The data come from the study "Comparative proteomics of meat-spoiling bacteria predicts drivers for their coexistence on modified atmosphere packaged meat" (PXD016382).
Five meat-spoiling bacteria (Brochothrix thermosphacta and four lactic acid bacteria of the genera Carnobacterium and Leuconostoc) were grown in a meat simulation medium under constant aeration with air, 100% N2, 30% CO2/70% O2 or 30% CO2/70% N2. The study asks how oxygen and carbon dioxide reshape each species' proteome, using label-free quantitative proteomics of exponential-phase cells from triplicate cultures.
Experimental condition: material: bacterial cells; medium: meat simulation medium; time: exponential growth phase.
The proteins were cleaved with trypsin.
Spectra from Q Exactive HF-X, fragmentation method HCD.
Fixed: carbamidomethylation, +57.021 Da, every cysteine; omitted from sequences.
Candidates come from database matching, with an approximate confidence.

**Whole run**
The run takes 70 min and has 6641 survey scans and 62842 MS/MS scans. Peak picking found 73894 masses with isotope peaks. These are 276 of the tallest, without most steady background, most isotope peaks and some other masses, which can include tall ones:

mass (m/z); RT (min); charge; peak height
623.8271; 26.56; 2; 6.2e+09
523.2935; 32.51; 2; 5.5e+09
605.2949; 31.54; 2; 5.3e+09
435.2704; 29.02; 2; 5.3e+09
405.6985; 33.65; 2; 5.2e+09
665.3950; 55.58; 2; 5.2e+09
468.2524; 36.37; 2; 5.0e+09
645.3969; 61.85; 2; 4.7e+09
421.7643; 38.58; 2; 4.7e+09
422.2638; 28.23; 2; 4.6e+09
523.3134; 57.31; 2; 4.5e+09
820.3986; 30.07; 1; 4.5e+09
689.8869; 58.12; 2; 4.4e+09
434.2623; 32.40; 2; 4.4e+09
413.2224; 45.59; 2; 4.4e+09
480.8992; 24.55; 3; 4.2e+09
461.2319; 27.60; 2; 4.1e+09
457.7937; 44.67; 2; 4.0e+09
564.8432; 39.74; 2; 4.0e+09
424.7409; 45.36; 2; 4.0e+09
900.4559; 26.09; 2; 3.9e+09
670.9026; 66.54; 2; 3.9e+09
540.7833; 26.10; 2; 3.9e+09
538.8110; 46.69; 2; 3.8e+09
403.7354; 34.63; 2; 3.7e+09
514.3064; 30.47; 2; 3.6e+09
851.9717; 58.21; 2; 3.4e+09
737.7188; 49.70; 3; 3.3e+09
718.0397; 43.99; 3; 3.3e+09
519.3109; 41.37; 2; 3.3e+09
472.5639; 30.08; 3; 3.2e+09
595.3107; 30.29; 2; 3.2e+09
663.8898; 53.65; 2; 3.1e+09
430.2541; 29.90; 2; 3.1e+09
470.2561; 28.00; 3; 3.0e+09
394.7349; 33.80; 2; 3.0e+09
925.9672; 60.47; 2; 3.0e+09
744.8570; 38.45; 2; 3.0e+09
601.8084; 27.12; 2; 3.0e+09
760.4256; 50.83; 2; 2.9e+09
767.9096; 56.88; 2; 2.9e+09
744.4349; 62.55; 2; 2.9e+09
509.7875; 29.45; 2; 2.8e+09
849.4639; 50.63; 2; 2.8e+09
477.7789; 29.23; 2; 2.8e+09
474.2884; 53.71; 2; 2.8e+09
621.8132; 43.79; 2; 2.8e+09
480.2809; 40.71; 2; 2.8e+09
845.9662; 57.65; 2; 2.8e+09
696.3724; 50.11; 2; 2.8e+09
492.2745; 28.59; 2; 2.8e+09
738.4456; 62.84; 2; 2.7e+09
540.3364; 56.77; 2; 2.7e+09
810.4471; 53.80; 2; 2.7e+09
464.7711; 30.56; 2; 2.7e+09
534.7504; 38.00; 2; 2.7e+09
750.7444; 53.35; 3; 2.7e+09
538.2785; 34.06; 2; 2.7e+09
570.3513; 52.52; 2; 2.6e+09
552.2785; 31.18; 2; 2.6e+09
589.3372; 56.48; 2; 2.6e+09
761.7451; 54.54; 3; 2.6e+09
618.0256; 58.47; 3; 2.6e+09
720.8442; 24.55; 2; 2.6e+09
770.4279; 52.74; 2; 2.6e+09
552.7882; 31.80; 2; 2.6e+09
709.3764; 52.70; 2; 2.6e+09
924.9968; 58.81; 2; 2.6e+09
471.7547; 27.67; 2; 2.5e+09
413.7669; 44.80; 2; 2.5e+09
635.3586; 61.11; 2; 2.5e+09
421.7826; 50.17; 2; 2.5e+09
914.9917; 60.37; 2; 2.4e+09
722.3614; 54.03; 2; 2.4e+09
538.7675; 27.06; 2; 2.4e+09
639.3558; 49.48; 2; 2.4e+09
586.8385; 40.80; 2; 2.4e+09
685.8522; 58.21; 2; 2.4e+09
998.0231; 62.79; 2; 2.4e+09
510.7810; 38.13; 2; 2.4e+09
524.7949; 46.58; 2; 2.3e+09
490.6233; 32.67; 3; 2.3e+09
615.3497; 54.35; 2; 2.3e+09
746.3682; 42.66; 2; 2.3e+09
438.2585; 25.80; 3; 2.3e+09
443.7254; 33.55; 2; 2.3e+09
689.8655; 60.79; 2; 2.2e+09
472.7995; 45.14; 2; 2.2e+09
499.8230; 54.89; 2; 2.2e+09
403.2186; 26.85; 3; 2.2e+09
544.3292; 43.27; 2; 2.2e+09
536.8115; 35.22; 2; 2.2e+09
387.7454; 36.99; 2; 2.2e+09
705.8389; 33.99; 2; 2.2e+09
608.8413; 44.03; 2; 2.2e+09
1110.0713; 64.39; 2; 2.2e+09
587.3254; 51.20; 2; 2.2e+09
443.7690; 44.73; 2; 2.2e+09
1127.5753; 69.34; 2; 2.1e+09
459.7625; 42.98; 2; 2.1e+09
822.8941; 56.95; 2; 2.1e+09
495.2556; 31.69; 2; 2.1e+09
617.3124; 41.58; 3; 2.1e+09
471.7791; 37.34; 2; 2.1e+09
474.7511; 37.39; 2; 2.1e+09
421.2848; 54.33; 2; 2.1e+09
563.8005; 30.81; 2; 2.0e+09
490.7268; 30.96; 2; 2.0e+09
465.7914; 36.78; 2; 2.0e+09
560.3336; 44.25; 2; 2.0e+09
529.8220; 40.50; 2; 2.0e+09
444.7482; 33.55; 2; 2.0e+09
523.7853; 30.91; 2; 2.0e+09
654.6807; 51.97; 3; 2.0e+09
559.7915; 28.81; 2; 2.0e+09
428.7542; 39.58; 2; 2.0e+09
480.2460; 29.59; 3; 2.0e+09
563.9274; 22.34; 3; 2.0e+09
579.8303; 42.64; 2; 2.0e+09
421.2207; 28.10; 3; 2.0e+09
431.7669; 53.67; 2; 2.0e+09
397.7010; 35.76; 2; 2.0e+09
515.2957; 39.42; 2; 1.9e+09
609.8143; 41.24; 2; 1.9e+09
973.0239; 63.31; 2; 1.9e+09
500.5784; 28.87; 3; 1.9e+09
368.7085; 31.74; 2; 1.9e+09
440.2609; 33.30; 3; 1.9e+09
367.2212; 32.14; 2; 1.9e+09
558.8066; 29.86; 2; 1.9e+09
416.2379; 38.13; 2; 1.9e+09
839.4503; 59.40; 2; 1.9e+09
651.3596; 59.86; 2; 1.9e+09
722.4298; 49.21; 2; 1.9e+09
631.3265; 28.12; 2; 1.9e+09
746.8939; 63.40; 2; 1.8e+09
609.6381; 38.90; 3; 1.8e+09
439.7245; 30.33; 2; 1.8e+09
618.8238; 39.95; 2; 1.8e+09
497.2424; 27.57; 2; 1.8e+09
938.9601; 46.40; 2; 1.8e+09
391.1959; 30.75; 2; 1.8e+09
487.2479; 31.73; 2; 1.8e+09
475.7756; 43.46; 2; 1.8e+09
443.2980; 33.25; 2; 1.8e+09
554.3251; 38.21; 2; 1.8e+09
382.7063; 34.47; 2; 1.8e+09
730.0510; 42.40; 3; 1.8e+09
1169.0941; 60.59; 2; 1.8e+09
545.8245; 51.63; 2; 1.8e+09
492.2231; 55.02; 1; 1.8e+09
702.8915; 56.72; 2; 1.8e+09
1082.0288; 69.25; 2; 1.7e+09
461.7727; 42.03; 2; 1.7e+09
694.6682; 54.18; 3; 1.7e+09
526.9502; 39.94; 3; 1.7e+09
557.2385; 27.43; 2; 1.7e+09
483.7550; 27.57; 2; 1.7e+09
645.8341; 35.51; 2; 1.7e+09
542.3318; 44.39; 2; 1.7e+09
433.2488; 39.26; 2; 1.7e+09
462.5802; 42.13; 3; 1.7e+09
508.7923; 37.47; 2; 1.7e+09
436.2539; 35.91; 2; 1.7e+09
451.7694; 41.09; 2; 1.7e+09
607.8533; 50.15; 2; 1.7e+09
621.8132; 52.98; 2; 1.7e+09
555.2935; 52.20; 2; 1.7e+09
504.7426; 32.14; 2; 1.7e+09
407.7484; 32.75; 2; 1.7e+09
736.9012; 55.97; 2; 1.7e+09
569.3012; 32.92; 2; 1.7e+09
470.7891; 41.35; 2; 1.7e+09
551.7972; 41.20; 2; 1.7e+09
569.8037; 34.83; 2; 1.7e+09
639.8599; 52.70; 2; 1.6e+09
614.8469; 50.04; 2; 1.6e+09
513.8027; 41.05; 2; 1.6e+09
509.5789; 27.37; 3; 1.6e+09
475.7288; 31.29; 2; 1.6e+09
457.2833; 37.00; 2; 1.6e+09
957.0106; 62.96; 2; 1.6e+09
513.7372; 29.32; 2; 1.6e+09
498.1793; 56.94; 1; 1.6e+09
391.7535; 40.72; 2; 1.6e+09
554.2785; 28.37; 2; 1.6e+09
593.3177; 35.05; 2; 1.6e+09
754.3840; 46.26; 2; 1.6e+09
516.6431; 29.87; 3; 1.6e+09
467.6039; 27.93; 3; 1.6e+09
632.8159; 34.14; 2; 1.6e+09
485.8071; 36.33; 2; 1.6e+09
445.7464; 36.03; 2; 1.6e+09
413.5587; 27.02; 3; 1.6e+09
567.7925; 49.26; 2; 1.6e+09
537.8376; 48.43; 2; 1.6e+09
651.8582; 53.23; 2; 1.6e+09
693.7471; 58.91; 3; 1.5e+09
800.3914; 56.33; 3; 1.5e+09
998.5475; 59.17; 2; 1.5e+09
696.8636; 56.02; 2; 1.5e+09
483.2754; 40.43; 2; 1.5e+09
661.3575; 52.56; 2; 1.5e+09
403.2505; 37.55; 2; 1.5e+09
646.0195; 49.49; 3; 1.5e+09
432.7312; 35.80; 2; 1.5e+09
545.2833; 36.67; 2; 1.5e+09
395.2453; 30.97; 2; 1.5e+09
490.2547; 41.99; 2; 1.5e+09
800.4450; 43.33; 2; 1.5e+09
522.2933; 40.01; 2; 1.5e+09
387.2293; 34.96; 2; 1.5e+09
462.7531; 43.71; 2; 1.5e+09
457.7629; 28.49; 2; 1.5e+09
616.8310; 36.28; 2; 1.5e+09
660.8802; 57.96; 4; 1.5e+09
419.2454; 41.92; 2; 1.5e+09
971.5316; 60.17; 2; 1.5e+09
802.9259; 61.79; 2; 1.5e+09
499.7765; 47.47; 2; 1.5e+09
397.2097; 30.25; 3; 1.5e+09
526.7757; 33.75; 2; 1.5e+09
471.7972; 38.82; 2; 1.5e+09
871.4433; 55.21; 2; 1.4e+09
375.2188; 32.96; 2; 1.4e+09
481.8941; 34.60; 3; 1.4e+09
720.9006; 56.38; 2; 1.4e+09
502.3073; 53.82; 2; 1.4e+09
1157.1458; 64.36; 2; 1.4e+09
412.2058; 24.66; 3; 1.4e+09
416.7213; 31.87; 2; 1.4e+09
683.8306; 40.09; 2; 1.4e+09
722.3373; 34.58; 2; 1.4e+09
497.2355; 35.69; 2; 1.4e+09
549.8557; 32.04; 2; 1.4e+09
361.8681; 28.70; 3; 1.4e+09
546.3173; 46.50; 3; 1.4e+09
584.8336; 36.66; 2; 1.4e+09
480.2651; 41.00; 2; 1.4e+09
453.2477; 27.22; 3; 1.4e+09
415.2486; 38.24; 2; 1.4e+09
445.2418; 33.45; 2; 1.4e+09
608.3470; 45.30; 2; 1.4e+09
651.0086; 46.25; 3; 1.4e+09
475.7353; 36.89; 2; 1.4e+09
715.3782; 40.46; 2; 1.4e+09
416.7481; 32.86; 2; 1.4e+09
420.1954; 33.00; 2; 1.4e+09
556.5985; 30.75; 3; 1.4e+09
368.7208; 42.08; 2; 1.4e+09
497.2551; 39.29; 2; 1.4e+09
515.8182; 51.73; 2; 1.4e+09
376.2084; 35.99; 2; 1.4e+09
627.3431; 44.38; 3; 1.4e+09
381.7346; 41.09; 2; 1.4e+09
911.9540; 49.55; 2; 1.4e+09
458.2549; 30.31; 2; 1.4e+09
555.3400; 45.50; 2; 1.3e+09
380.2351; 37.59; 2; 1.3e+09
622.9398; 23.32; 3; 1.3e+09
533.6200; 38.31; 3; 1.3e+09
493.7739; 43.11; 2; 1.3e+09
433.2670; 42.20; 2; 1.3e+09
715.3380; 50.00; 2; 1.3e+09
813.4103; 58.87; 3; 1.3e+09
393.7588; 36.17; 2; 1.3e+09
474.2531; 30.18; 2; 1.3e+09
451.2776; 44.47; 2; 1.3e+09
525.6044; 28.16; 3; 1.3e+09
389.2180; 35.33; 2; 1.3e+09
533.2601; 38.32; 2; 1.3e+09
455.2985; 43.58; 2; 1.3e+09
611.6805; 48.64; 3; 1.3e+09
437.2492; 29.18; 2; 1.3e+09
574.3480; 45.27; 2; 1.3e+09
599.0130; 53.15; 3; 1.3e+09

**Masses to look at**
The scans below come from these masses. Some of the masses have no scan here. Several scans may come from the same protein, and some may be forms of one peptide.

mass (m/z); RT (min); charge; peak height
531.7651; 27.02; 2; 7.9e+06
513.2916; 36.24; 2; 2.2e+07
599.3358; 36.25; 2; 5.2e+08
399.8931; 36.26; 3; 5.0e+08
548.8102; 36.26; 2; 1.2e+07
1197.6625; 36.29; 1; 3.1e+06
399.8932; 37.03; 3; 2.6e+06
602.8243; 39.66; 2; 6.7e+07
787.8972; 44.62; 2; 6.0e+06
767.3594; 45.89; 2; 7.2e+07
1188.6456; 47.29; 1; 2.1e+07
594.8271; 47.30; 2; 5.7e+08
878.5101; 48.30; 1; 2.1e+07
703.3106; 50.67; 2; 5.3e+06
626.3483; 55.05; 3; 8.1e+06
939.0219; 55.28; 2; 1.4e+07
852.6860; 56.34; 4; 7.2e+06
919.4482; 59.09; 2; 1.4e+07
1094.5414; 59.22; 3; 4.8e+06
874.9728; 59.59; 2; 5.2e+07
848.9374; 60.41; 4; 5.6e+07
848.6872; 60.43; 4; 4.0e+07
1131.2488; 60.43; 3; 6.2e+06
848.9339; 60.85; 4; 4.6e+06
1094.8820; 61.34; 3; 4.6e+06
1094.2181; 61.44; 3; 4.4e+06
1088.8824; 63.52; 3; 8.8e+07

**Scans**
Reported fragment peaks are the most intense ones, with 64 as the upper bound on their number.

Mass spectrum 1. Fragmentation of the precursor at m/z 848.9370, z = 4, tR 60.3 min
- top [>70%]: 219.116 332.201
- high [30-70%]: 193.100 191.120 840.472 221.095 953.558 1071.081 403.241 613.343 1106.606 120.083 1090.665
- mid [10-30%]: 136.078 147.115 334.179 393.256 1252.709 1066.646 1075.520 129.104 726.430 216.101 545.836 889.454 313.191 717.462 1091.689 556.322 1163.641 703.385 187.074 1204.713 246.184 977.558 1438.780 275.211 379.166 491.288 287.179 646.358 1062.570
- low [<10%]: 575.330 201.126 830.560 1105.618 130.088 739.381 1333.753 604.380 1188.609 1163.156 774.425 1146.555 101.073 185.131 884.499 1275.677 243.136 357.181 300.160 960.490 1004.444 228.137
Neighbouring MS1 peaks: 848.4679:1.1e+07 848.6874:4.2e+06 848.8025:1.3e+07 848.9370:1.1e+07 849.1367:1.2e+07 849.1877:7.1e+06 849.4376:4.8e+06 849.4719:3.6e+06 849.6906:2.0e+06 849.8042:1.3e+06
Ion assignments:
* 147.115 = y1
* 275.211 = y2
* 491.288 = y4
* 604.380 = y5
* 717.462 = y6
* 1090.665 = y9
* 545.836 = y9 2+
* 1204.713 = y10
* 1333.753 = y11
* 221.095 = b2
* 334.179 = b3
* 129.104 = y1-H2O
* 130.088 = y1-NH3
* 193.100 = a2
* 300.160 = EAV internal
* 357.181 = LEN internal
* 379.166 = SQY internal
* 101.073 = immonium Q
* 136.078 = immonium Y
Plausible peptides:
- GYLSQYMVTDNDKMEAVLENPYILITDKK at M+1 (confidence 65%)
- GYLSQYMVTDN[Deamidated]DKMEAVLENPYILITDKK (confidence 20%)
From: Chaperonin GroEL (groL, A0AAW9JW03)

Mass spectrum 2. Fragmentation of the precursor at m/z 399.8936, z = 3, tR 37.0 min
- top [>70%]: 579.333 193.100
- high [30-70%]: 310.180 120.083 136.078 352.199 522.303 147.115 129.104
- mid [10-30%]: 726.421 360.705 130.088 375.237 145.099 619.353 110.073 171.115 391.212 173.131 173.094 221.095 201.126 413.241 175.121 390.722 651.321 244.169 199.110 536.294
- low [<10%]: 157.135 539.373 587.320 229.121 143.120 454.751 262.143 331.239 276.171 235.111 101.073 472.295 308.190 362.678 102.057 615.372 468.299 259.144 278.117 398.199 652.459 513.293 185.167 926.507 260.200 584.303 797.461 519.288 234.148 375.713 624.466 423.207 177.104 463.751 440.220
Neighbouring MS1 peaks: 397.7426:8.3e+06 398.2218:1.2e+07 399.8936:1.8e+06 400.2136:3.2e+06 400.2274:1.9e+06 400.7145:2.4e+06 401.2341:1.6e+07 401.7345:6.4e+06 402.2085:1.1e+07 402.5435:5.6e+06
Ion assignments:
* 147.115 = y1
* 234.148 = y2
* 797.461 = y7
* 926.507 = y8
* 513.293 = y9 2+
* 173.094 = b2
* 129.104 = y1-H2O
* 130.088 = y1-NH3
* 201.126 = y4-NH3 2+
* 390.722 = y7-NH3 2+
* 454.751 = y8-H2O 2+
* 145.099 = a2
* 244.169 = a3
* 102.057 = immonium E
* 110.073 = immonium H
Plausible peptides:
- TAVEELHAISK (confidence 99%)
From: Chaperonin GroEL (groL, A0AAW9JW03)

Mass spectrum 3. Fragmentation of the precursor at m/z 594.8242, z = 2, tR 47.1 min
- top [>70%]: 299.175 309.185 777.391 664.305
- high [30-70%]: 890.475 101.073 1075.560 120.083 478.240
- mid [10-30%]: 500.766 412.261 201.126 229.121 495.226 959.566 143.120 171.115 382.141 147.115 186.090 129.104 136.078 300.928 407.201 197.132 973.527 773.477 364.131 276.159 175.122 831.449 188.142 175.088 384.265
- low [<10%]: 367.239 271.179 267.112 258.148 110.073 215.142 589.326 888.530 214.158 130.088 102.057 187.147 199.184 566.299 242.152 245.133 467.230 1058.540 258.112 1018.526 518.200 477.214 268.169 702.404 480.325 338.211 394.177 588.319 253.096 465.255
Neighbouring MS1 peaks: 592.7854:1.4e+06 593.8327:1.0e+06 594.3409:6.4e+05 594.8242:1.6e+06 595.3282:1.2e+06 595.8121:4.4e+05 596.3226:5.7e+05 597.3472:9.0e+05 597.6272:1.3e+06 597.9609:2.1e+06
Ion assignments:
* 147.115 = y1
* 276.159 = y2
* 407.201 = y3
* 478.240 = y4
* 664.305 = y6
* 777.391 = y7
* 890.475 = y8
* 1075.560 = y10
* 171.115 = b2
* 299.175 = b3
* 412.261 = b4
* 129.104 = y1-H2O
* 130.088 = y1-NH3
* 258.148 = y2-H2O
* 500.766 = y9-H2O 2+
* 1058.540 = y10-NH3
* 143.120 = a2
* 271.179 = a3
* 384.265 = a4
* 186.090 = GQ internal
* 214.158 = QL-CO internal
* 242.152 = QL internal
* 258.112 = ADA internal
* 101.073 = immonium Q
* 102.057 = immonium E
Plausible peptides:
- IGQLIADAMEK (confidence 99%)
From: Chaperonin GroEL (groL, A0AAW9JW03)

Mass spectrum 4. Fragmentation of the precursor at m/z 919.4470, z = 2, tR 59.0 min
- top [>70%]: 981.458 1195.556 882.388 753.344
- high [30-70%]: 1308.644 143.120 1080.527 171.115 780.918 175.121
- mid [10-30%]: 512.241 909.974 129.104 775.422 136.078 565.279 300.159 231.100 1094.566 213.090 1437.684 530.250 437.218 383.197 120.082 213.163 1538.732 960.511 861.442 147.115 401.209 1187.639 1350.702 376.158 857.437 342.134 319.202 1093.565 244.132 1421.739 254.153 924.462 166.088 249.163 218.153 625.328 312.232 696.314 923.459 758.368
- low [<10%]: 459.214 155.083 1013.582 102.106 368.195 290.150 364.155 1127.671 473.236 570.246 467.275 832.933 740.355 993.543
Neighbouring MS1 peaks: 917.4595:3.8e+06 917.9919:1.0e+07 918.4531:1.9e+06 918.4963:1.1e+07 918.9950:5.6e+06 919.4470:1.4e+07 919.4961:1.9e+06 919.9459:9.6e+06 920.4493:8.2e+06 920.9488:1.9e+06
Ion assignments:
* 175.121 = y1
* 290.150 = y2
* 437.218 = y3
* 565.279 = y4
* 753.344 = y6
* 882.388 = y7
* 981.458 = y8
* 1080.527 = y9
* 1195.556 = y10
* 1308.644 = y11
* 1437.684 = y12
* 1538.732 = y13
* 171.115 = b2
* 300.159 = b3
* 401.209 = b4
* 530.250 = b5
* 758.368 = b7
* 857.437 = b8
* 383.197 = b4-H2O
* 512.241 = b5-H2O
* 625.328 = b6-H2O
* 740.355 = b7-H2O
* 143.120 = a2
* 213.090 = ET-H2O internal
* 231.100 = ET internal
* 459.214 = TELD internal
* 120.082 = immonium F
Plausible peptides:
- GIETELDVVEGMQFDR (confidence 99%)
From: Chaperonin GroEL (groL, A0AAW9JW03)

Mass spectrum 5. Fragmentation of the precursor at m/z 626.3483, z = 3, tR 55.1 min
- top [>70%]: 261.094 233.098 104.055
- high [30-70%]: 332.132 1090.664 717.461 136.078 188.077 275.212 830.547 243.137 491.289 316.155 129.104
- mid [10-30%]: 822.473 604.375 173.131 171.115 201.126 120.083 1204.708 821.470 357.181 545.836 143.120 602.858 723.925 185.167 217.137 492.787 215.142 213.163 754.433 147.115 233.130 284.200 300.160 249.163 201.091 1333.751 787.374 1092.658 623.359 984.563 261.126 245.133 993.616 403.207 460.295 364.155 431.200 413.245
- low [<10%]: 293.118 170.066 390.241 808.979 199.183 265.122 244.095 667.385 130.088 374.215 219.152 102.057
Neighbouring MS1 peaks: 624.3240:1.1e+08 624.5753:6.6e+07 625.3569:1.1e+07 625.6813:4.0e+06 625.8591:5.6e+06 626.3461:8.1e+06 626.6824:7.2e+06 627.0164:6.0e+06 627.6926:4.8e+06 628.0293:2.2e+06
Ion assignments:
* 147.115 = y1
* 275.212 = y2
* 390.241 = y3
* 491.289 = y4
* 604.375 = y5
* 717.461 = y6
* 830.547 = y7
* 993.616 = y8
* 1090.664 = y9
* 545.836 = y9 2+
* 1204.708 = y10
* 602.858 = y10 2+
* 1333.751 = y11
* 667.385 = y11 2+
* 723.925 = y12 2+
* 808.979 = y14 2+
* 261.094 = b2
* 332.132 = b3
* 431.200 = b4
* 787.374 = b7
* 129.104 = y1-H2O
* 130.088 = y1-NH3
* 233.098 = a2
* 403.207 = a4
* 143.120 = AV-CO internal
* 171.115 = AV internal
* 185.167 = VL-CO internal
* 201.091 = EA internal
* 213.163 = VL internal
* 215.142 = IT internal
* 233.130 = PY-CO internal
* 243.137 = LE internal
* 244.095 = EN internal
* 261.126 = PY internal
* 284.200 = AVL internal
* 300.160 = EAV internal
* 357.181 = LEN internal
* 374.215 = PYI internal
* 413.245 = EAVL internal
* 102.057 = immonium E
* 104.055 = immonium M
* 136.078 = immonium Y
Plausible peptides:
- MEAVLENPYILITDKK (confidence 99%)
From: Chaperonin GroEL (groL, A0AAW9JW03)

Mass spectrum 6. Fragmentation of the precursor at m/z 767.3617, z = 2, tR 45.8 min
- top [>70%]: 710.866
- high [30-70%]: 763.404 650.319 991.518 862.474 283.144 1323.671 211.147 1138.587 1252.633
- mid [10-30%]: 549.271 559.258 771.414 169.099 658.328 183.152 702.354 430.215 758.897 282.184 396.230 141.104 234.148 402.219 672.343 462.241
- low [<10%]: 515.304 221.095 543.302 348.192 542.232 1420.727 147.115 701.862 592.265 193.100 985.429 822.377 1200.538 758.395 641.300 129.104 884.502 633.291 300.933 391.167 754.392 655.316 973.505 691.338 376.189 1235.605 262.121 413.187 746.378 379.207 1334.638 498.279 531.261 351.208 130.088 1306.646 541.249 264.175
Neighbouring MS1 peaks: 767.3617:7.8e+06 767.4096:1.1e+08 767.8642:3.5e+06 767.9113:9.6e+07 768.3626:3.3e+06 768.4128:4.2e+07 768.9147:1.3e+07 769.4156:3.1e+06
Ion assignments:
* 147.115 = y1
* 376.189 = y3
* 592.265 = y5
* 691.338 = y6
* 822.377 = y7
* 1200.538 = y10
* 221.095 = b2
* 549.271 = b5
* 129.104 = y1-H2O
* 130.088 = y1-NH3
* 531.261 = b5-H2O
* 193.100 = a2
Plausible peptides:
- GYLSQYMVTDNDK (confidence 90%)
From: Chaperonin GroEL (groL, A0AAW9JW03)
Likely also present: IPANFEVITSNNSK/2 at m/z 767.41, with b2 211.147, y2 234.148, b3 282.184, y3 348.192, b4 396.230, y4 462.241, b5 543.302, y6 650.319, b6 672.343, y7 763.404, b7 771.414, y8 862.474, b8 884.502, y9 991.518, y10 1138.587, y11 1252.633, y12 1323.671, y13 1420.727

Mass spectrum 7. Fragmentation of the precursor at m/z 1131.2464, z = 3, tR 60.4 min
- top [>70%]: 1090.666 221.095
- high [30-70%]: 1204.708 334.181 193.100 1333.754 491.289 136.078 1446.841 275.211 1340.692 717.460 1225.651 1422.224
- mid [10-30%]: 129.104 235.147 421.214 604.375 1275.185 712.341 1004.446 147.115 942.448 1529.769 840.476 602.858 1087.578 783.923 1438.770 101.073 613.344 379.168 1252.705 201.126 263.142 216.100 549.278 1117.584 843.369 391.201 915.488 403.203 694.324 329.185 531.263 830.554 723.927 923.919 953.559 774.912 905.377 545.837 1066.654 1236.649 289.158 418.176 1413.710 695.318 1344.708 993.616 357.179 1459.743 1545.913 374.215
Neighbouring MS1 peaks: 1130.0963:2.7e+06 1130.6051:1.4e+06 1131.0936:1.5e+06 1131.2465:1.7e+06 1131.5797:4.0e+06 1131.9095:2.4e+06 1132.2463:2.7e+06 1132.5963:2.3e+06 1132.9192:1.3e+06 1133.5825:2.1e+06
Against scan 5, this peptide measures about 1514.69 Da heavier. Recurring here: scan 5's y7, y8, y9, y9 2+, y10, y10 2+, y11 and y12 2+.
Ion assignments:
* 147.115 = y1
* 275.211 = y2
* 491.289 = y4
* 604.375 = y5
* 717.460 = y6
* 830.554 = y7
* 993.616 = y8
* 1090.666 = y9
* 545.837 = y9 2+
* 1204.708 = y10
* 602.858 = y10 2+
* 1333.754 = y11
* 1446.841 = y12
* 723.927 = y12 2+
* 1545.913 = y13
* 1225.651 = y21 2+
* 1275.185 = y22 2+
* 1340.692 = y23 2+
* 1422.224 = y24 2+
* 1529.769 = y26 2+
* 221.095 = b2
* 334.181 = b3
* 421.214 = b4
* 549.278 = b5
* 712.341 = b6
* 942.448 = b8
* 923.919 = b16 2+
* 129.104 = y1-H2O
* 1413.710 = y24-NH3 2+
* 403.203 = b4-H2O
* 531.263 = b5-H2O
* 694.324 = b6-H2O
* 695.318 = b6-NH3
* 193.100 = a2
* 201.126 = LS internal
* 216.100 = SQ internal
* 329.185 = LSQ internal
* 357.179 = LEN internal
* 374.215 = PYI internal
* 379.168 = SQY internal
* 101.073 = immonium Q
* 136.078 = immonium Y
Plausible peptides:
- GYLSQYMVTDNDKMEAVLENPYILITDKK (confidence 99%)
From: Chaperonin GroEL (groL, A0AAW9JW03)

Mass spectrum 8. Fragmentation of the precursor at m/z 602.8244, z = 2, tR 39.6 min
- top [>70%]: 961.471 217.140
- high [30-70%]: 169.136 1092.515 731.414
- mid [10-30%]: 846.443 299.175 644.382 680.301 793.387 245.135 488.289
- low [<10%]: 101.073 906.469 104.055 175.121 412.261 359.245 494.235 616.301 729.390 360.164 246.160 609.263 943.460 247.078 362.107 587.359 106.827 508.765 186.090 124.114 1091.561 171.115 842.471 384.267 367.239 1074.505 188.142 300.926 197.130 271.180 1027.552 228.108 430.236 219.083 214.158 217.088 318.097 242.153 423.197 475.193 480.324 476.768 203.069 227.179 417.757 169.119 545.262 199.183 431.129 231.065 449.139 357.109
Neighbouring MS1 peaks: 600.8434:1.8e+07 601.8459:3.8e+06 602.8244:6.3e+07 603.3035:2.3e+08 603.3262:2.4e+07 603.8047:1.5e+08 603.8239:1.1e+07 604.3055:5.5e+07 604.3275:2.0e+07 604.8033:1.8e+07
Relative to scan 3, the neutral mass is about 16.00 Da heavier. The peaks in common include that scan's b2, b3 and b4. Moved by the same mass: scan 3's y3 to 423.197, y4 to 494.235, y6 to 680.301, y7 to 793.387, y8 to 906.469.
Ion assignments:
* 423.197 = y3
* 494.235 = y4
* 609.263 = y5
* 680.301 = y6
* 793.387 = y7
* 906.469 = y8
* 1091.561 = y10
* 171.115 = b2
* 299.175 = b3
* 412.261 = b4
* 430.236 = y4-CH4SO
* 545.262 = y5-CH4SO
* 616.301 = y6-CH4SO
* 729.390 = y7-CH4SO
* 842.471 = y8-CH4SO
* 508.765 = y9-H2O 2+
* 1027.552 = y10-CH4SO
* 271.180 = a3
* 384.267 = a4
* 101.073 = immonium Q
* 104.055 = immonium M
Plausible peptides:
- IGQLIADAM[Oxidation]EK (confidence 99%)
From: Chaperonin GroEL (groL, A0AAW9JW03)
Likely also present: IMDDSGVEIAR/2 at m/z 603.30, with y1 175.121, b2 245.135, y2 246.160, y3 359.245, b3 360.164, b4 475.193, y4 488.289, y5 587.359, y6 644.382, y7 731.414, y8 846.443, y9 961.471, y10 1092.515

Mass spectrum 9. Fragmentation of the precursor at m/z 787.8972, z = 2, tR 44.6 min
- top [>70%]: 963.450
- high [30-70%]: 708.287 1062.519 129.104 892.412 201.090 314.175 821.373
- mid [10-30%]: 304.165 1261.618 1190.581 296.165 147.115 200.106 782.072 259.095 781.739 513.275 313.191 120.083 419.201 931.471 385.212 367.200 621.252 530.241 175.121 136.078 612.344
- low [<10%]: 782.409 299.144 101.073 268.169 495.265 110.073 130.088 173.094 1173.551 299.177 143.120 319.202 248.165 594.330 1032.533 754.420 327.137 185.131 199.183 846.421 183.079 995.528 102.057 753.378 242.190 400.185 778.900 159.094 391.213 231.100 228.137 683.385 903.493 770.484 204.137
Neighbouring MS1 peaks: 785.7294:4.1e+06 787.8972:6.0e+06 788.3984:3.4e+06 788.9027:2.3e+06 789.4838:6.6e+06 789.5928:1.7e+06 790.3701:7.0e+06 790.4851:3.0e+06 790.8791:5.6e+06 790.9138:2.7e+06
Ion assignments:
* 175.121 = y1
* 304.165 = y2
* 621.252 = y5
* 708.287 = y6
* 821.373 = y7
* 892.412 = y8
* 963.450 = y9
* 1062.519 = y10
* 1190.581 = y11
* 1261.618 = y12
* 201.090 = b2
* 314.175 = b3
* 385.212 = b4
* 513.275 = b5
* 612.344 = b6
* 683.385 = b7
* 754.420 = b8
* 1173.551 = y11-NH3
* 183.079 = b2-H2O
* 296.165 = b3-H2O
* 367.200 = b4-H2O
* 495.265 = b5-H2O
* 594.330 = b6-H2O
* 102.057 = a1
* 173.094 = a2
* 185.131 = AI internal
* 200.106 = AQ internal
* 228.137 = QV internal
* 299.177 = AQV internal
* 313.191 = IAQ internal
* 101.073 = immonium Q
Plausible peptides:
- EAIAQVAAISSDDER (confidence 99%)
From: Chaperonin GroEL (groL, A0AAW9JW03)

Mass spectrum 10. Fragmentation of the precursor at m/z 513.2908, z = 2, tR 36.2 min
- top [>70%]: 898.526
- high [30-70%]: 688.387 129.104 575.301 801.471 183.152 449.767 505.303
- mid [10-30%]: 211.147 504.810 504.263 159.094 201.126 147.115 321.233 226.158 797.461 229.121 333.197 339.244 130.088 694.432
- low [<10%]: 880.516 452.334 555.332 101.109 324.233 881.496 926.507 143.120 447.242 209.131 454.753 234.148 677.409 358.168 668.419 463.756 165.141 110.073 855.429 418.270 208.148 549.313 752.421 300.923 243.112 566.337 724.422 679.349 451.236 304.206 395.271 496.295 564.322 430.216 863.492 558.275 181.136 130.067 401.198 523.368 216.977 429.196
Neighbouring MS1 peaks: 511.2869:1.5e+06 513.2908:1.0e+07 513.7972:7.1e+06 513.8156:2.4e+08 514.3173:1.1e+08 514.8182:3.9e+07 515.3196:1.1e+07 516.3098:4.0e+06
Relative to scan 2, the neutral mass is about 172.09 Da lighter. Shared peaks include that scan's y1, y2, y7 and y8.
Ion assignments:
* 147.115 = y1
* 234.148 = y2
* 418.270 = y4
* 555.332 = y5
* 668.419 = y6
* 797.461 = y7
* 926.507 = y8
* 463.756 = y8 2+
* 229.121 = b2
* 358.168 = b3
* 679.349 = b6
* 129.104 = y1-H2O
* 130.088 = y1-NH3
* 454.753 = y8-H2O 2+
* 201.126 = a2
* 101.109 = immonium K
* 110.073 = immonium H
Plausible peptides:
- VEELHAISK (confidence 99%)
From: Chaperonin GroEL (groL, A0AAW9JW03)

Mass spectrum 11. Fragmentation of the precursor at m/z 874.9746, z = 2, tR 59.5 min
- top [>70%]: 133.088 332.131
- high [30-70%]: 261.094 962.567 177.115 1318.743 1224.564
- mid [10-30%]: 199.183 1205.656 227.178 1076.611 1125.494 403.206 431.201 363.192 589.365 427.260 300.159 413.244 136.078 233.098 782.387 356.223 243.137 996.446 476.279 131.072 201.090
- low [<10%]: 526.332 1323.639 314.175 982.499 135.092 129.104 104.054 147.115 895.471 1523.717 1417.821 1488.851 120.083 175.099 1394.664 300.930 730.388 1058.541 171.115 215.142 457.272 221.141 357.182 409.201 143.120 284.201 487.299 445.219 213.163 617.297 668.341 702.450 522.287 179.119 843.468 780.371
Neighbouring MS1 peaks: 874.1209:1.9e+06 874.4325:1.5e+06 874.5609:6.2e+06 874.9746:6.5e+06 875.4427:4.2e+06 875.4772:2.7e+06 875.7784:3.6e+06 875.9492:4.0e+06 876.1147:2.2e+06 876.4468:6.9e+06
Relative to scan 5, the neutral mass is about 128.09 Da lighter. Recurring here: scan 5's b2, b3, b4 and y1. Shifted by that mass: scan 5's y4 to 363.192 (y3 here), y5 to 476.279 (y4 here), y6 to 589.365 (y5 here), y7 to 702.450 (y6 here), y9 to 962.567 (y8 here).
Ion assignments:
* 147.115 = y1
* 363.192 = y3
* 476.279 = y4
* 589.365 = y5
* 702.450 = y6
* 962.567 = y8
* 1076.611 = y9
* 1205.656 = y10
* 1318.743 = y11
* 1417.821 = y12
* 1488.851 = y13
* 261.094 = b2
* 332.131 = b3
* 431.201 = b4
* 129.104 = y1-H2O
* 233.098 = a2
* 403.206 = a4
* 284.201 = AVL internal
* 300.159 = EAV internal
* 357.182 = LEN internal
* 413.244 = EAVL internal
* 487.299 = PYIL internal
* 104.054 = immonium M
* 136.078 = immonium Y
Plausible peptides:
- MEAVLENPYILITDK (confidence 99%)
From: Chaperonin GroEL (groL, A0AAW9JW03)
Likely also present: LIEAVVETDEELMMK/2 at m/z 875.44, with b2 227.178, b3 356.223, y3 409.201, b4 427.260, y4 522.287, b5 526.332, y6 780.371, y8 996.446, y9 1125.494, y10 1224.564, y11 1323.639, y12 1394.664, y13 1523.717

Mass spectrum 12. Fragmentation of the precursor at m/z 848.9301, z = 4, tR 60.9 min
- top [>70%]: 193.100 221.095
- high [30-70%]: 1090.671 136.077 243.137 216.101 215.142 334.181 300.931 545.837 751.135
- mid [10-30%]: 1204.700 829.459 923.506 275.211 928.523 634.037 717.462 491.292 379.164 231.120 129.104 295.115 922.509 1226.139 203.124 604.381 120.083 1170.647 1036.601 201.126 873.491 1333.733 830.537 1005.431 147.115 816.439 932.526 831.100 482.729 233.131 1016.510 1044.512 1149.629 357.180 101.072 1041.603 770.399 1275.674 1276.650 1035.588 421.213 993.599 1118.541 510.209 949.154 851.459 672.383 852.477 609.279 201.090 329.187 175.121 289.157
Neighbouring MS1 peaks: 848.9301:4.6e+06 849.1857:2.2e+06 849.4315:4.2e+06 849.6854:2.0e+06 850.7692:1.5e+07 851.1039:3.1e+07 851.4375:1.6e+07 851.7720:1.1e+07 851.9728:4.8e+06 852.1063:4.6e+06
Relative to scan 7, the neutral mass is about 0.97 Da heavier. Recurring here: scan 7's y5, y6, y7, y8, y9, y9 2+, y10 and y11. Moved by the same mass, divided by the ion's charge: scan 7's y21 2+ to 1226.139, y22 2+ to 1275.674.
Ion assignments:
* 147.115 = y1
* 275.211 = y2
* 491.292 = y4
* 604.381 = y5
* 717.462 = y6
* 830.537 = y7
* 993.599 = y8
* 1090.671 = y9
* 545.837 = y9 2+
* 1204.700 = y10
* 1333.733 = y11
* 873.491 = y15 2+
* 1226.139 = y21 2+
* 1275.674 = y22 2+
* 221.095 = b2
* 334.181 = b3
* 421.213 = b4
* 129.104 = y1-H2O
* 193.100 = a2
* 201.090 = EA internal
* 201.126 = LS internal
* 203.124 = MV-CO internal
* 215.142 = IT internal
* 216.101 = SQ internal
* 231.120 = MV internal
* 243.137 = LE internal
* 295.115 = YM internal
* 329.187 = LSQ internal
* 357.180 = LEN internal
* 379.164 = SQY internal
* 510.209 = SQYM internal
* 101.072 = immonium Q
* 136.077 = immonium Y
Plausible peptides:
- GYLSQYMVTDN[Deamidated]DKMEAVLENPYILITDKK (confidence 85%)
From: Chaperonin GroEL (groL, A0AAW9JW03)

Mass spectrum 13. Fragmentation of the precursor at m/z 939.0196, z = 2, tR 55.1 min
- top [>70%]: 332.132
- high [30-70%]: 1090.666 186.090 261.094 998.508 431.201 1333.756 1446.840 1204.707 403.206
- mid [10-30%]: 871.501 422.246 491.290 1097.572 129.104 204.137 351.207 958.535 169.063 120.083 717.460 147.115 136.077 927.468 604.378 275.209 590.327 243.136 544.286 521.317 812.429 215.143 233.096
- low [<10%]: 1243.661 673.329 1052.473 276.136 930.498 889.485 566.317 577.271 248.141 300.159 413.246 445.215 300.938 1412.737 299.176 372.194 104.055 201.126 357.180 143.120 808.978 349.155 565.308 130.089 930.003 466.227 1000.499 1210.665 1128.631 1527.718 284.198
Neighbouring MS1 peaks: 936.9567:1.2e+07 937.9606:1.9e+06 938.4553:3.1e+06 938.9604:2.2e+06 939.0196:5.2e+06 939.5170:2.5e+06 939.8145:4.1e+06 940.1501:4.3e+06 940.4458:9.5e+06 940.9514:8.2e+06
Same neutral mass as scan 5, in a different charge state and at about the same time. The peaks in common include scan 5's y2, y4, y5, y6, y9, y10, y11 and y14 2+.
Ion assignments:
* 147.115 = y1
* 275.209 = y2
* 491.290 = y4
* 604.378 = y5
* 717.460 = y6
* 1090.666 = y9
* 1204.707 = y10
* 1333.756 = y11
* 1446.840 = y12
* 808.978 = y14 2+
* 261.094 = b2
* 332.132 = b3
* 431.201 = b4
* 544.286 = b5
* 673.329 = b6
* 129.104 = y1-H2O
* 130.089 = y1-NH3
* 233.096 = a2
* 403.206 = a4
* 930.498 = precursor-NH3 2+
* 215.143 = IT internal
* 243.136 = LE internal
* 284.198 = AVL internal
* 300.159 = EAV internal
* 357.180 = LEN internal
* 413.246 = EAVL internal
* 104.055 = immonium M
* 136.077 = immonium Y
Plausible peptides:
- MEAVLENPYILITDKK (confidence 99%)
From: Chaperonin GroEL (groL, A0AAW9JW03)

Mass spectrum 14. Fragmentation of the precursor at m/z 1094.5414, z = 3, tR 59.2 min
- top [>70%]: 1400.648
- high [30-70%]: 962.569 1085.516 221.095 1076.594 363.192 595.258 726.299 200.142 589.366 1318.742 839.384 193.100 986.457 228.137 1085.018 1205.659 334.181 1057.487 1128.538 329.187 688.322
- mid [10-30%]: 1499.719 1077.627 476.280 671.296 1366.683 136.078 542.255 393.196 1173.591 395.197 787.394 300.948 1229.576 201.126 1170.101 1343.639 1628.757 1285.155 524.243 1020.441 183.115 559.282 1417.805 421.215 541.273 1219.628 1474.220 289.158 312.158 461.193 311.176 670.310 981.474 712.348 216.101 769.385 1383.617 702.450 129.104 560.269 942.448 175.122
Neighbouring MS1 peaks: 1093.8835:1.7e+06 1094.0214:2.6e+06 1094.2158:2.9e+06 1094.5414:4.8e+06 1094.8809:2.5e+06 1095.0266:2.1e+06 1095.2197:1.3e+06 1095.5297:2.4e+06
Ion assignments:
* 363.192 = y3
* 476.280 = y4
* 589.366 = y5
* 702.450 = y6
* 962.569 = y8
* 1205.659 = y10
* 1318.742 = y11
* 1417.805 = y12
* 1219.628 = y21 2+
* 1285.155 = y22 2+
* 1366.683 = y23 2+
* 1474.220 = y25 2+
* 221.095 = b2
* 334.181 = b3
* 421.215 = b4
* 712.348 = b6
* 942.448 = b8
* 129.104 = y1-H2O
* 193.100 = a2
* 311.176 = LSQ-H2O internal
* 329.187 = LSQ internal
* 136.078 = immonium Y
Plausible peptides:
- GYLSQYMVTDN[Deamidated]DKM[Oxidation]EAVLENPYILITDK at M+1 (confidence 90%)
From: Chaperonin GroEL (groL, A0AAW9JW03)

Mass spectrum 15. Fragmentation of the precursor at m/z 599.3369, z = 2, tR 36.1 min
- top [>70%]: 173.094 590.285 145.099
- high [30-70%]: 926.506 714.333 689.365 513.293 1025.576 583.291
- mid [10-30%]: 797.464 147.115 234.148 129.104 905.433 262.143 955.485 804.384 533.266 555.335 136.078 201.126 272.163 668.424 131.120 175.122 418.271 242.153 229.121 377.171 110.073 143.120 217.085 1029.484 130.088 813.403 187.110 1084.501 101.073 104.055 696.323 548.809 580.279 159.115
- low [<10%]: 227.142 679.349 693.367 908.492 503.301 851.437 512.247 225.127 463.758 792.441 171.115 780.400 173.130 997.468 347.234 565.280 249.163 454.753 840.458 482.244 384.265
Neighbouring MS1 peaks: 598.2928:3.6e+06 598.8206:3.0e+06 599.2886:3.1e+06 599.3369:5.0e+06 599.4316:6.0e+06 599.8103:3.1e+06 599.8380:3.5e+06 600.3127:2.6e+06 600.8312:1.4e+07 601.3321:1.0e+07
Same neutral mass as scan 2, at another charge. Recurring here: scan 2's b2, y1, y2, y7, y8 and y9 2+.
Ion assignments:
* 147.115 = y1
* 234.148 = y2
* 347.234 = y3
* 418.271 = y4
* 555.335 = y5
* 668.424 = y6
* 797.464 = y7
* 926.506 = y8
* 463.758 = y8 2+
* 1025.576 = y9
* 513.293 = y9 2+
* 548.809 = y10 2+
* 173.094 = b2
* 272.163 = b3
* 780.400 = b7
* 851.437 = b8
* 129.104 = y1-H2O
* 130.088 = y1-NH3
* 908.492 = y8-H2O
* 454.753 = y8-H2O 2+
* 512.247 = b5-H2O
* 145.099 = a2
* 143.120 = AV-CO internal
* 171.115 = AV internal
* 173.130 = IS-CO internal
* 201.126 = IS internal
* 229.121 = VE internal
* 110.073 = immonium H
Plausible peptides:
- TAVEELHAISK (confidence 99%)
From: Chaperonin GroEL (groL, A0AAW9JW03)

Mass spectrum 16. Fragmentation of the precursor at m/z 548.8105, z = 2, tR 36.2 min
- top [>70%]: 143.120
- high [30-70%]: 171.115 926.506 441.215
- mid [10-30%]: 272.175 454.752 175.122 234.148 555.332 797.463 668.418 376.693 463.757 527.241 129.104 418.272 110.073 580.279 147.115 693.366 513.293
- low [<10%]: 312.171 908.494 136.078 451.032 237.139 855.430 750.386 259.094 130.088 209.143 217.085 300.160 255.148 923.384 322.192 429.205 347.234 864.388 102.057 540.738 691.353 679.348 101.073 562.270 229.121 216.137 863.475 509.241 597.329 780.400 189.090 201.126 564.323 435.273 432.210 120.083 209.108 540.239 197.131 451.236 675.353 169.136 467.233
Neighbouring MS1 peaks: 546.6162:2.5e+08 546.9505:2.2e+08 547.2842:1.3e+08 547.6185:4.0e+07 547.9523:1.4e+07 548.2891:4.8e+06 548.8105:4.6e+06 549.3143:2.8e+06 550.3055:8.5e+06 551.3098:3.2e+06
Compared with scan 10, the neutral mass is about 71.04 Da heavier. The two peak together, so the shorter may have broken off the longer in the ion source. The peaks in common include that scan's y1, y2, y4, y5, y6, y7, y8 and y8 2+. Moved by the same mass: scan 10's b2 to 300.160 (b3 here), b3 to 429.205 (b4 here), b6 to 750.386 (b7 here).
Ion assignments:
* 147.115 = y1
* 234.148 = y2
* 347.234 = y3
* 418.272 = y4
* 555.332 = y5
* 668.418 = y6
* 797.463 = y7
* 926.506 = y8
* 463.757 = y8 2+
* 513.293 = y9 2+
* 171.115 = b2
* 300.160 = b3
* 429.205 = b4
* 679.348 = b6
* 750.386 = b7
* 863.475 = b8
* 129.104 = y1-H2O
* 130.088 = y1-NH3
* 216.137 = y2-H2O
* 908.494 = y8-H2O
* 454.752 = y8-H2O 2+
* 143.120 = a2
* 201.126 = IS internal
* 209.108 = HA internal
* 229.121 = VE internal
* 259.094 = EE internal
* 322.192 = LHA internal
* 451.236 = ELHA internal
* 509.241 = EELH internal
* 102.057 = immonium E
* 110.073 = immonium H
Plausible peptides:
- AVEELHAISK (confidence 99%)
From: Chaperonin GroEL (groL, A0AAW9JW03)

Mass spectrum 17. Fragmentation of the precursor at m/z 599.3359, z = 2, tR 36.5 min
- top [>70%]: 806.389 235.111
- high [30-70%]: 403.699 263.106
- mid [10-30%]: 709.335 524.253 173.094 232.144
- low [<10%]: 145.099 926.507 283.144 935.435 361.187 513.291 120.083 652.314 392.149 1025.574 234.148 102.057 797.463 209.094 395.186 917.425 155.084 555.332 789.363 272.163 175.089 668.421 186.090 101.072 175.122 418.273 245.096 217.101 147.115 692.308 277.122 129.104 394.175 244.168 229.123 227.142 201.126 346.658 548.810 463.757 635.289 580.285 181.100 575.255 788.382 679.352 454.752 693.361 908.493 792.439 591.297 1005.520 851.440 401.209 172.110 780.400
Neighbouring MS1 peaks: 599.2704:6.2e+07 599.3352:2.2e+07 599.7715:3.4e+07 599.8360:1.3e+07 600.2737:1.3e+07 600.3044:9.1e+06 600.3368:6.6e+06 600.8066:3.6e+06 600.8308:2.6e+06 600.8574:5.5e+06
The same neutral mass as scan 2, at another charge and at about the same time. Recurring here: that scan's b2, y1, y2, y7, y8 and y9 2+.
Ion assignments:
* 147.115 = y1
* 234.148 = y2
* 418.273 = y4
* 555.332 = y5
* 668.421 = y6
* 797.463 = y7
* 926.507 = y8
* 463.757 = y8 2+
* 1025.574 = y9
* 513.291 = y9 2+
* 548.810 = y10 2+
* 173.094 = b2
* 272.163 = b3
* 401.209 = b4
* 780.400 = b7
* 851.440 = b8
* 129.104 = y1-H2O
* 908.493 = y8-H2O
* 454.752 = y8-H2O 2+
* 155.084 = b2-H2O
* 145.099 = a2
* 244.168 = a3
* 102.057 = immonium E
Plausible peptides:
- TAVEELHAISK (confidence 99%)
From: Chaperonin GroEL (groL, A0AAW9JW03)

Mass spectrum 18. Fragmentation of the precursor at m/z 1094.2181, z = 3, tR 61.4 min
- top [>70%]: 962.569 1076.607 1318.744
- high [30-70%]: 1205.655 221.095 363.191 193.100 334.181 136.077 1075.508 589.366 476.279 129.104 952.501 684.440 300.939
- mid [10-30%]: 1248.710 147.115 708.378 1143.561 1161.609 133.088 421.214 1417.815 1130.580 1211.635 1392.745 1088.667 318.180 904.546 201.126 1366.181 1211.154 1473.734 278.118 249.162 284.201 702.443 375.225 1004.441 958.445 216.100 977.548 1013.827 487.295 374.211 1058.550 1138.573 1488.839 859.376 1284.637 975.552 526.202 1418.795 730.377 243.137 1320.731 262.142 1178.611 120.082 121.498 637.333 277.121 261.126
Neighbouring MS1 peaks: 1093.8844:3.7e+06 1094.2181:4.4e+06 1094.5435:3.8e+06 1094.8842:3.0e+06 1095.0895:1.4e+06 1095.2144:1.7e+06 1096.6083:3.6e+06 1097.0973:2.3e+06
Ion assignments:
* 147.115 = y1
* 262.142 = y2
* 363.191 = y3
* 476.279 = y4
* 589.366 = y5
* 702.443 = y6
* 962.569 = y8
* 1076.607 = y9
* 1205.655 = y10
* 1318.744 = y11
* 1417.815 = y12
* 1488.839 = y13
* 1161.609 = y20 2+
* 1284.637 = y22 2+
* 1366.181 = y23 2+
* 1473.734 = y25 2+
* 221.095 = b2
* 334.181 = b3
* 421.214 = b4
* 859.376 = b7
* 958.445 = b8
* 129.104 = y1-H2O
* 684.440 = y6-H2O
* 193.100 = a2
* 201.126 = LS internal
* 216.100 = SQ internal
* 243.137 = LE internal
* 261.126 = PY internal
* 284.201 = AVL internal
* 374.211 = PYI internal
* 487.295 = PYIL internal
* 526.202 = SQYM[Oxidation] internal
* 136.077 = immonium Y
Plausible peptides:
- GYLSQYM[Oxidation]VTDNDKMEAVLENPYILITDK at M+1 (confidence 99%)
From: Chaperonin GroEL (groL, A0AAW9JW03)

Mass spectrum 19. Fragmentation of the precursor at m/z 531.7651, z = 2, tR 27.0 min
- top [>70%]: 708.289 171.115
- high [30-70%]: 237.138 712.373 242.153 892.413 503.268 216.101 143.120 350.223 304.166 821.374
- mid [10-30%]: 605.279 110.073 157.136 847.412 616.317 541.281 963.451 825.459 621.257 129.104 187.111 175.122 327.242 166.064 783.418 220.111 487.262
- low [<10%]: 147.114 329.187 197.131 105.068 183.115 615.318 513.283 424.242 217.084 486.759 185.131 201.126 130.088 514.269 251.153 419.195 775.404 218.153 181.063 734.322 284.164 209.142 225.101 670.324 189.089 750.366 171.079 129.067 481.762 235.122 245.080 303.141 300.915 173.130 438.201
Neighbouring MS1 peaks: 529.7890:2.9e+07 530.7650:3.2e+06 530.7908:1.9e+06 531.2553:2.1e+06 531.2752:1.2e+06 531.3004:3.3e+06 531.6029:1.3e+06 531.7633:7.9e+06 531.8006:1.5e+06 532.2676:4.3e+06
Against scan 9, the neutral mass is about 512.26 Da lighter. Shared peaks include that scan's y1, y2, y5, y6, y7, y8 and y9. Shifted by that mass: that scan's b7 to 171.115 (b2 here), b8 to 242.153 (b3 here).
Ion assignments:
* 175.122 = y1
* 304.166 = y2
* 419.195 = y3
* 621.257 = y5
* 708.289 = y6
* 821.374 = y7
* 892.413 = y8
* 963.451 = y9
* 171.115 = b2
* 242.153 = b3
* 438.201 = y8-NH3 2+
* 143.120 = a2
Plausible peptides:
- VAAISSDDER (confidence 99%)
From: Chaperonin GroEL (groL, A0AAW9JW03)

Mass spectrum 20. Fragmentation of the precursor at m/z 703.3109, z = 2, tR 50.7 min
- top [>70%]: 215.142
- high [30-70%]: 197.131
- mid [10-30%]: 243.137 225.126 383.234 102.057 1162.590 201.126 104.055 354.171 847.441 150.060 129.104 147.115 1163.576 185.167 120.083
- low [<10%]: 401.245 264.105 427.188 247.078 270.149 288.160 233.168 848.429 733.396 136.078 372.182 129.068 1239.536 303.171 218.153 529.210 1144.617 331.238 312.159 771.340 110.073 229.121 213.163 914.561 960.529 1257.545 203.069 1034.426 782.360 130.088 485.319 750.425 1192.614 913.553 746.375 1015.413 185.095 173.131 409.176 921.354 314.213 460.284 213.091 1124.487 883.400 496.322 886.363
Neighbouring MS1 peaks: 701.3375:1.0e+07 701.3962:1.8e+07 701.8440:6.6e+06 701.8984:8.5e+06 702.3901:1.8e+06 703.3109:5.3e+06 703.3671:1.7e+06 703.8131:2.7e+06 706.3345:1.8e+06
Ion assignments:
* 150.060 = y1
* 264.105 = y2
* 921.354 = y7
* 243.137 = b2
* 372.182 = b3
* 247.078 = y2-NH3
* 225.126 = b2-H2O
* 354.171 = b3-H2O
* 1239.536 = b10-NH3
* 102.057 = a1
* 215.142 = a2
* 529.210 = EDHF internal
* 104.055 = immonium M
* 110.073 = immonium H
* 120.083 = immonium F
Plausible peptides:
- EIELEDHFENM (confidence 99%)
From: Chaperonin GroEL (groL, A0AAW9JW03)

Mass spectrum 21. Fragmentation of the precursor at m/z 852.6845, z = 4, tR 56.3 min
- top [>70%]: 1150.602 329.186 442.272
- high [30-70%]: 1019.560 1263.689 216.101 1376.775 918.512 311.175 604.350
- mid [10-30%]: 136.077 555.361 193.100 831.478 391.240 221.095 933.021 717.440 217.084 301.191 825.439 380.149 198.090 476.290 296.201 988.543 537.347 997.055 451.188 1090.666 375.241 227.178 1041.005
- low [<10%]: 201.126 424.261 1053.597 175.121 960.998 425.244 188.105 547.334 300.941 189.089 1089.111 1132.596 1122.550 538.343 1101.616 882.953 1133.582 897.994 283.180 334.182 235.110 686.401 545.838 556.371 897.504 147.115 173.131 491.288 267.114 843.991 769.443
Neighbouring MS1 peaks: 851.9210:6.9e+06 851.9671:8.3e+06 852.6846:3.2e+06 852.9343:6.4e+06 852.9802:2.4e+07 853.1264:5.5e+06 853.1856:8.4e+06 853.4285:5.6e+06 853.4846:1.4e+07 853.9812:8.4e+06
Ion assignments:
* 147.115 = y1
* 491.288 = y4
* 1090.666 = y9
* 545.838 = y9 2+
* 221.095 = b2
* 334.182 = b3
* 193.100 = a2
* 136.077 = immonium Y
Plausible peptides:
- GYLSQYM[Oxidation]VTDNDKMEAVLENPYILITDKK (confidence 35%)
- GYLSQYMVTDNDKM[Oxidation]EAVLENPYILITDKK (confidence 25%)
From: Chaperonin GroEL (groL, A0AAW9JW03), if the peptide is right
Likely also present: NTILIMTSNLGATSLR/2 at m/z 852.98, with y1 175.121, b2 216.101, b3 329.186, y3 375.241, b4 442.272, y4 476.290, b5 555.361, y6 604.350, b6 686.401, y8 831.478, y9 918.512, y10 1019.560, b10 1101.616, y11 1150.602, y12 1263.689, y13 1376.775

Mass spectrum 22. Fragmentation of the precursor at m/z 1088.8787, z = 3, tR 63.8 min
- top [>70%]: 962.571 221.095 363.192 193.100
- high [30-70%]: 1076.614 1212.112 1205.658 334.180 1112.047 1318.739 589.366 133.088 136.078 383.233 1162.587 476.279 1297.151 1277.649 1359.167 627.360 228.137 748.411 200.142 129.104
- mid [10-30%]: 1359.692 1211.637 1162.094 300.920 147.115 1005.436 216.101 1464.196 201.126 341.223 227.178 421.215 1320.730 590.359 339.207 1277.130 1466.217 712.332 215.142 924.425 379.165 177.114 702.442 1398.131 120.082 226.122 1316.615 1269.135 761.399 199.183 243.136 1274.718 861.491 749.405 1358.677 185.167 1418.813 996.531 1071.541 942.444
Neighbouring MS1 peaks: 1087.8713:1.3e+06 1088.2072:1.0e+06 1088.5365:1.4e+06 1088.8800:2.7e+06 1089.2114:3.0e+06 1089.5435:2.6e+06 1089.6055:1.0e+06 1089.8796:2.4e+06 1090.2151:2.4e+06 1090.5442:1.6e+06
Compared with scan 12, the neutral mass is about 128.08 Da lighter. The peaks in common include that scan's b2, b3, b4 and y1. Moved by the same mass, divided by the ion's charge: scan 12's y10 to 1076.614 (y9 here), y11 to 1205.658 (y10 here), y21 2+ to 1162.094 (y20 2+ here), y22 2+ to 1211.637 (y21 2+ here).
Ion assignments:
* 147.115 = y1
* 363.192 = y3
* 476.279 = y4
* 589.366 = y5
* 702.442 = y6
* 962.571 = y8
* 1076.614 = y9
* 1205.658 = y10
* 1318.739 = y11
* 996.531 = y17 2+
* 1162.094 = y20 2+
* 1211.637 = y21 2+
* 1277.130 = y22 2+
* 1358.677 = y23 2+
* 1466.217 = y25 2+
* 221.095 = b2
* 334.180 = b3
* 421.215 = b4
* 712.332 = b6
* 942.444 = b8
* 129.104 = y1-H2O
* 924.425 = b8-H2O
* 193.100 = a2
* 199.183 = IL-CO internal
* 201.126 = LS internal
* 215.142 = IT internal
* 216.101 = SQ internal
* 227.178 = IL internal
* 243.136 = LE internal
* 379.165 = SQY internal
* 136.078 = immonium Y
* 1162.587 = y20 2+ isotope
* 1359.167 = y23 2+ isotope
Plausible peptides:
- GYLSQYMVTDN[Deamidated]DKMEAVLENPYILITDK (confidence 90%)
From: Chaperonin GroEL (groL, A0AAW9JW03)

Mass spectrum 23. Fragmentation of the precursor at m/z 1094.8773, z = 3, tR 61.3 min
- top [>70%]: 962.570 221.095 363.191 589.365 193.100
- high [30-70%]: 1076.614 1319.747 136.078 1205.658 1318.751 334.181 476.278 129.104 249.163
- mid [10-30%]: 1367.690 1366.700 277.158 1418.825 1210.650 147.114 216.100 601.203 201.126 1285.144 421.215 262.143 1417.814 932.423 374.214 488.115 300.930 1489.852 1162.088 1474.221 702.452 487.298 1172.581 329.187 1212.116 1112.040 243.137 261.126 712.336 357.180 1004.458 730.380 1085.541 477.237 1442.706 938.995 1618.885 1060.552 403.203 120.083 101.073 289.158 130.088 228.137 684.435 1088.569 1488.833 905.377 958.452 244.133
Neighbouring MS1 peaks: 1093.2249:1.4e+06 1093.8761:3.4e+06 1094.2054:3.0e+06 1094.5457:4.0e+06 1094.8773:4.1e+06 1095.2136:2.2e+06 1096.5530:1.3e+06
Ion assignments:
* 147.114 = y1
* 262.143 = y2
* 363.191 = y3
* 476.278 = y4
* 589.365 = y5
* 702.452 = y6
* 962.570 = y8
* 1076.614 = y9
* 1205.658 = y10
* 1318.751 = y11
* 1417.814 = y12
* 1162.088 = y20 2+
* 1285.144 = y22 2+
* 1474.221 = y25 2+
* 221.095 = b2
* 334.181 = b3
* 421.215 = b4
* 712.336 = b6
* 958.452 = b8
* 129.104 = y1-H2O
* 130.088 = y1-NH3
* 244.133 = y2-H2O
* 684.435 = y6-H2O
* 403.203 = b4-H2O
* 193.100 = a2
* 201.126 = LS internal
* 216.100 = SQ internal
* 243.137 = LE internal
* 249.163 = YL-CO internal
* 261.126 = PY internal
* 277.158 = YL internal
* 329.187 = LSQ internal
* 357.180 = LEN internal
* 374.214 = PYI internal
* 487.298 = PYIL internal
* 101.073 = immonium Q
* 136.078 = immonium Y
* 1319.747 = y11 isotope
* 1418.825 = y12 isotope
Plausible peptides:
- GYLSQYM[Oxidation]VTDN[Deamidated]DKMEAVLENPYILITDK at M+2 (confidence 90%)
From: Chaperonin GroEL (groL, A0AAW9JW03)

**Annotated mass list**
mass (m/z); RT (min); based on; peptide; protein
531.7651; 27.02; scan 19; VAAISSDDER; groL
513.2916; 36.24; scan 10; VEELHAISK; groL
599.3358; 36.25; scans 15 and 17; TAVEELHAISK; groL
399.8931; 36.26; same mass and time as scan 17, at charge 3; TAVEELHAISK; groL
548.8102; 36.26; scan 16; AVEELHAISK; groL
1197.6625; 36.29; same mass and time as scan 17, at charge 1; TAVEELHAISK; groL
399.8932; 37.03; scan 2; TAVEELHAISK; groL
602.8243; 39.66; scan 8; IGQLIADAM[Oxidation]EK; groL
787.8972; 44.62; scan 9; EAIAQVAAISSDDER; groL
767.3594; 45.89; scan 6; GYLSQYMVTDNDK; groL
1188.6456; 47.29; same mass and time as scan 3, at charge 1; IGQLIADAMEK; groL
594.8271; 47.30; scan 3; IGQLIADAMEK; groL
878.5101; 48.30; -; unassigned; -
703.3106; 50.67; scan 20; EIELEDHFENM; groL
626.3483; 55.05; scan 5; MEAVLENPYILITDKK; groL
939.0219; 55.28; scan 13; MEAVLENPYILITDKK; groL
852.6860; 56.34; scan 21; GYLSQYM[Oxidation]VTDNDKMEAVLENPYILITDKK (only a guess); groL, if the peptide is right
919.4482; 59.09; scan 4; GIETELDVVEGMQFDR; groL
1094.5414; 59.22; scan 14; GYLSQYMVTDN[Deamidated]DKM[Oxidation]EAVLENPYILITDK at M+1; groL
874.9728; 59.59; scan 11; MEAVLENPYILITDK; groL
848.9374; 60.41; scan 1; GYLSQYMVTDNDKMEAVLENPYILITDKK at M+1 (uncertain); groL
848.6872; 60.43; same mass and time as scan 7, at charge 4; GYLSQYMVTDNDKMEAVLENPYILITDKK; groL
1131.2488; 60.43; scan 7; GYLSQYMVTDNDKMEAVLENPYILITDKK; groL
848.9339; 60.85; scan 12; GYLSQYMVTDN[Deamidated]DKMEAVLENPYILITDKK; groL
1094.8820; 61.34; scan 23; GYLSQYM[Oxidation]VTDN[Deamidated]DKMEAVLENPYILITDK at M+2; groL
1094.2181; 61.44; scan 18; GYLSQYM[Oxidation]VTDNDKMEAVLENPYILITDK at M+1; groL
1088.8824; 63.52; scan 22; GYLSQYMVTDN[Deamidated]DKMEAVLENPYILITDK; groL

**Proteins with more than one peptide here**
- Scans 1, 2, 3, 4, 5, 6, 7, 8, 9, 10, 11, 12, 13, 14, 15, 16, 17, 18, 19, 20, 22 and 23: 13 peptides of Chaperonin GroEL (groL, A0AAW9JW03). These scans cover residues 58-68, 125-135, 141-166 and 180-224 of its 543 residues. Scan 21 may belong here too.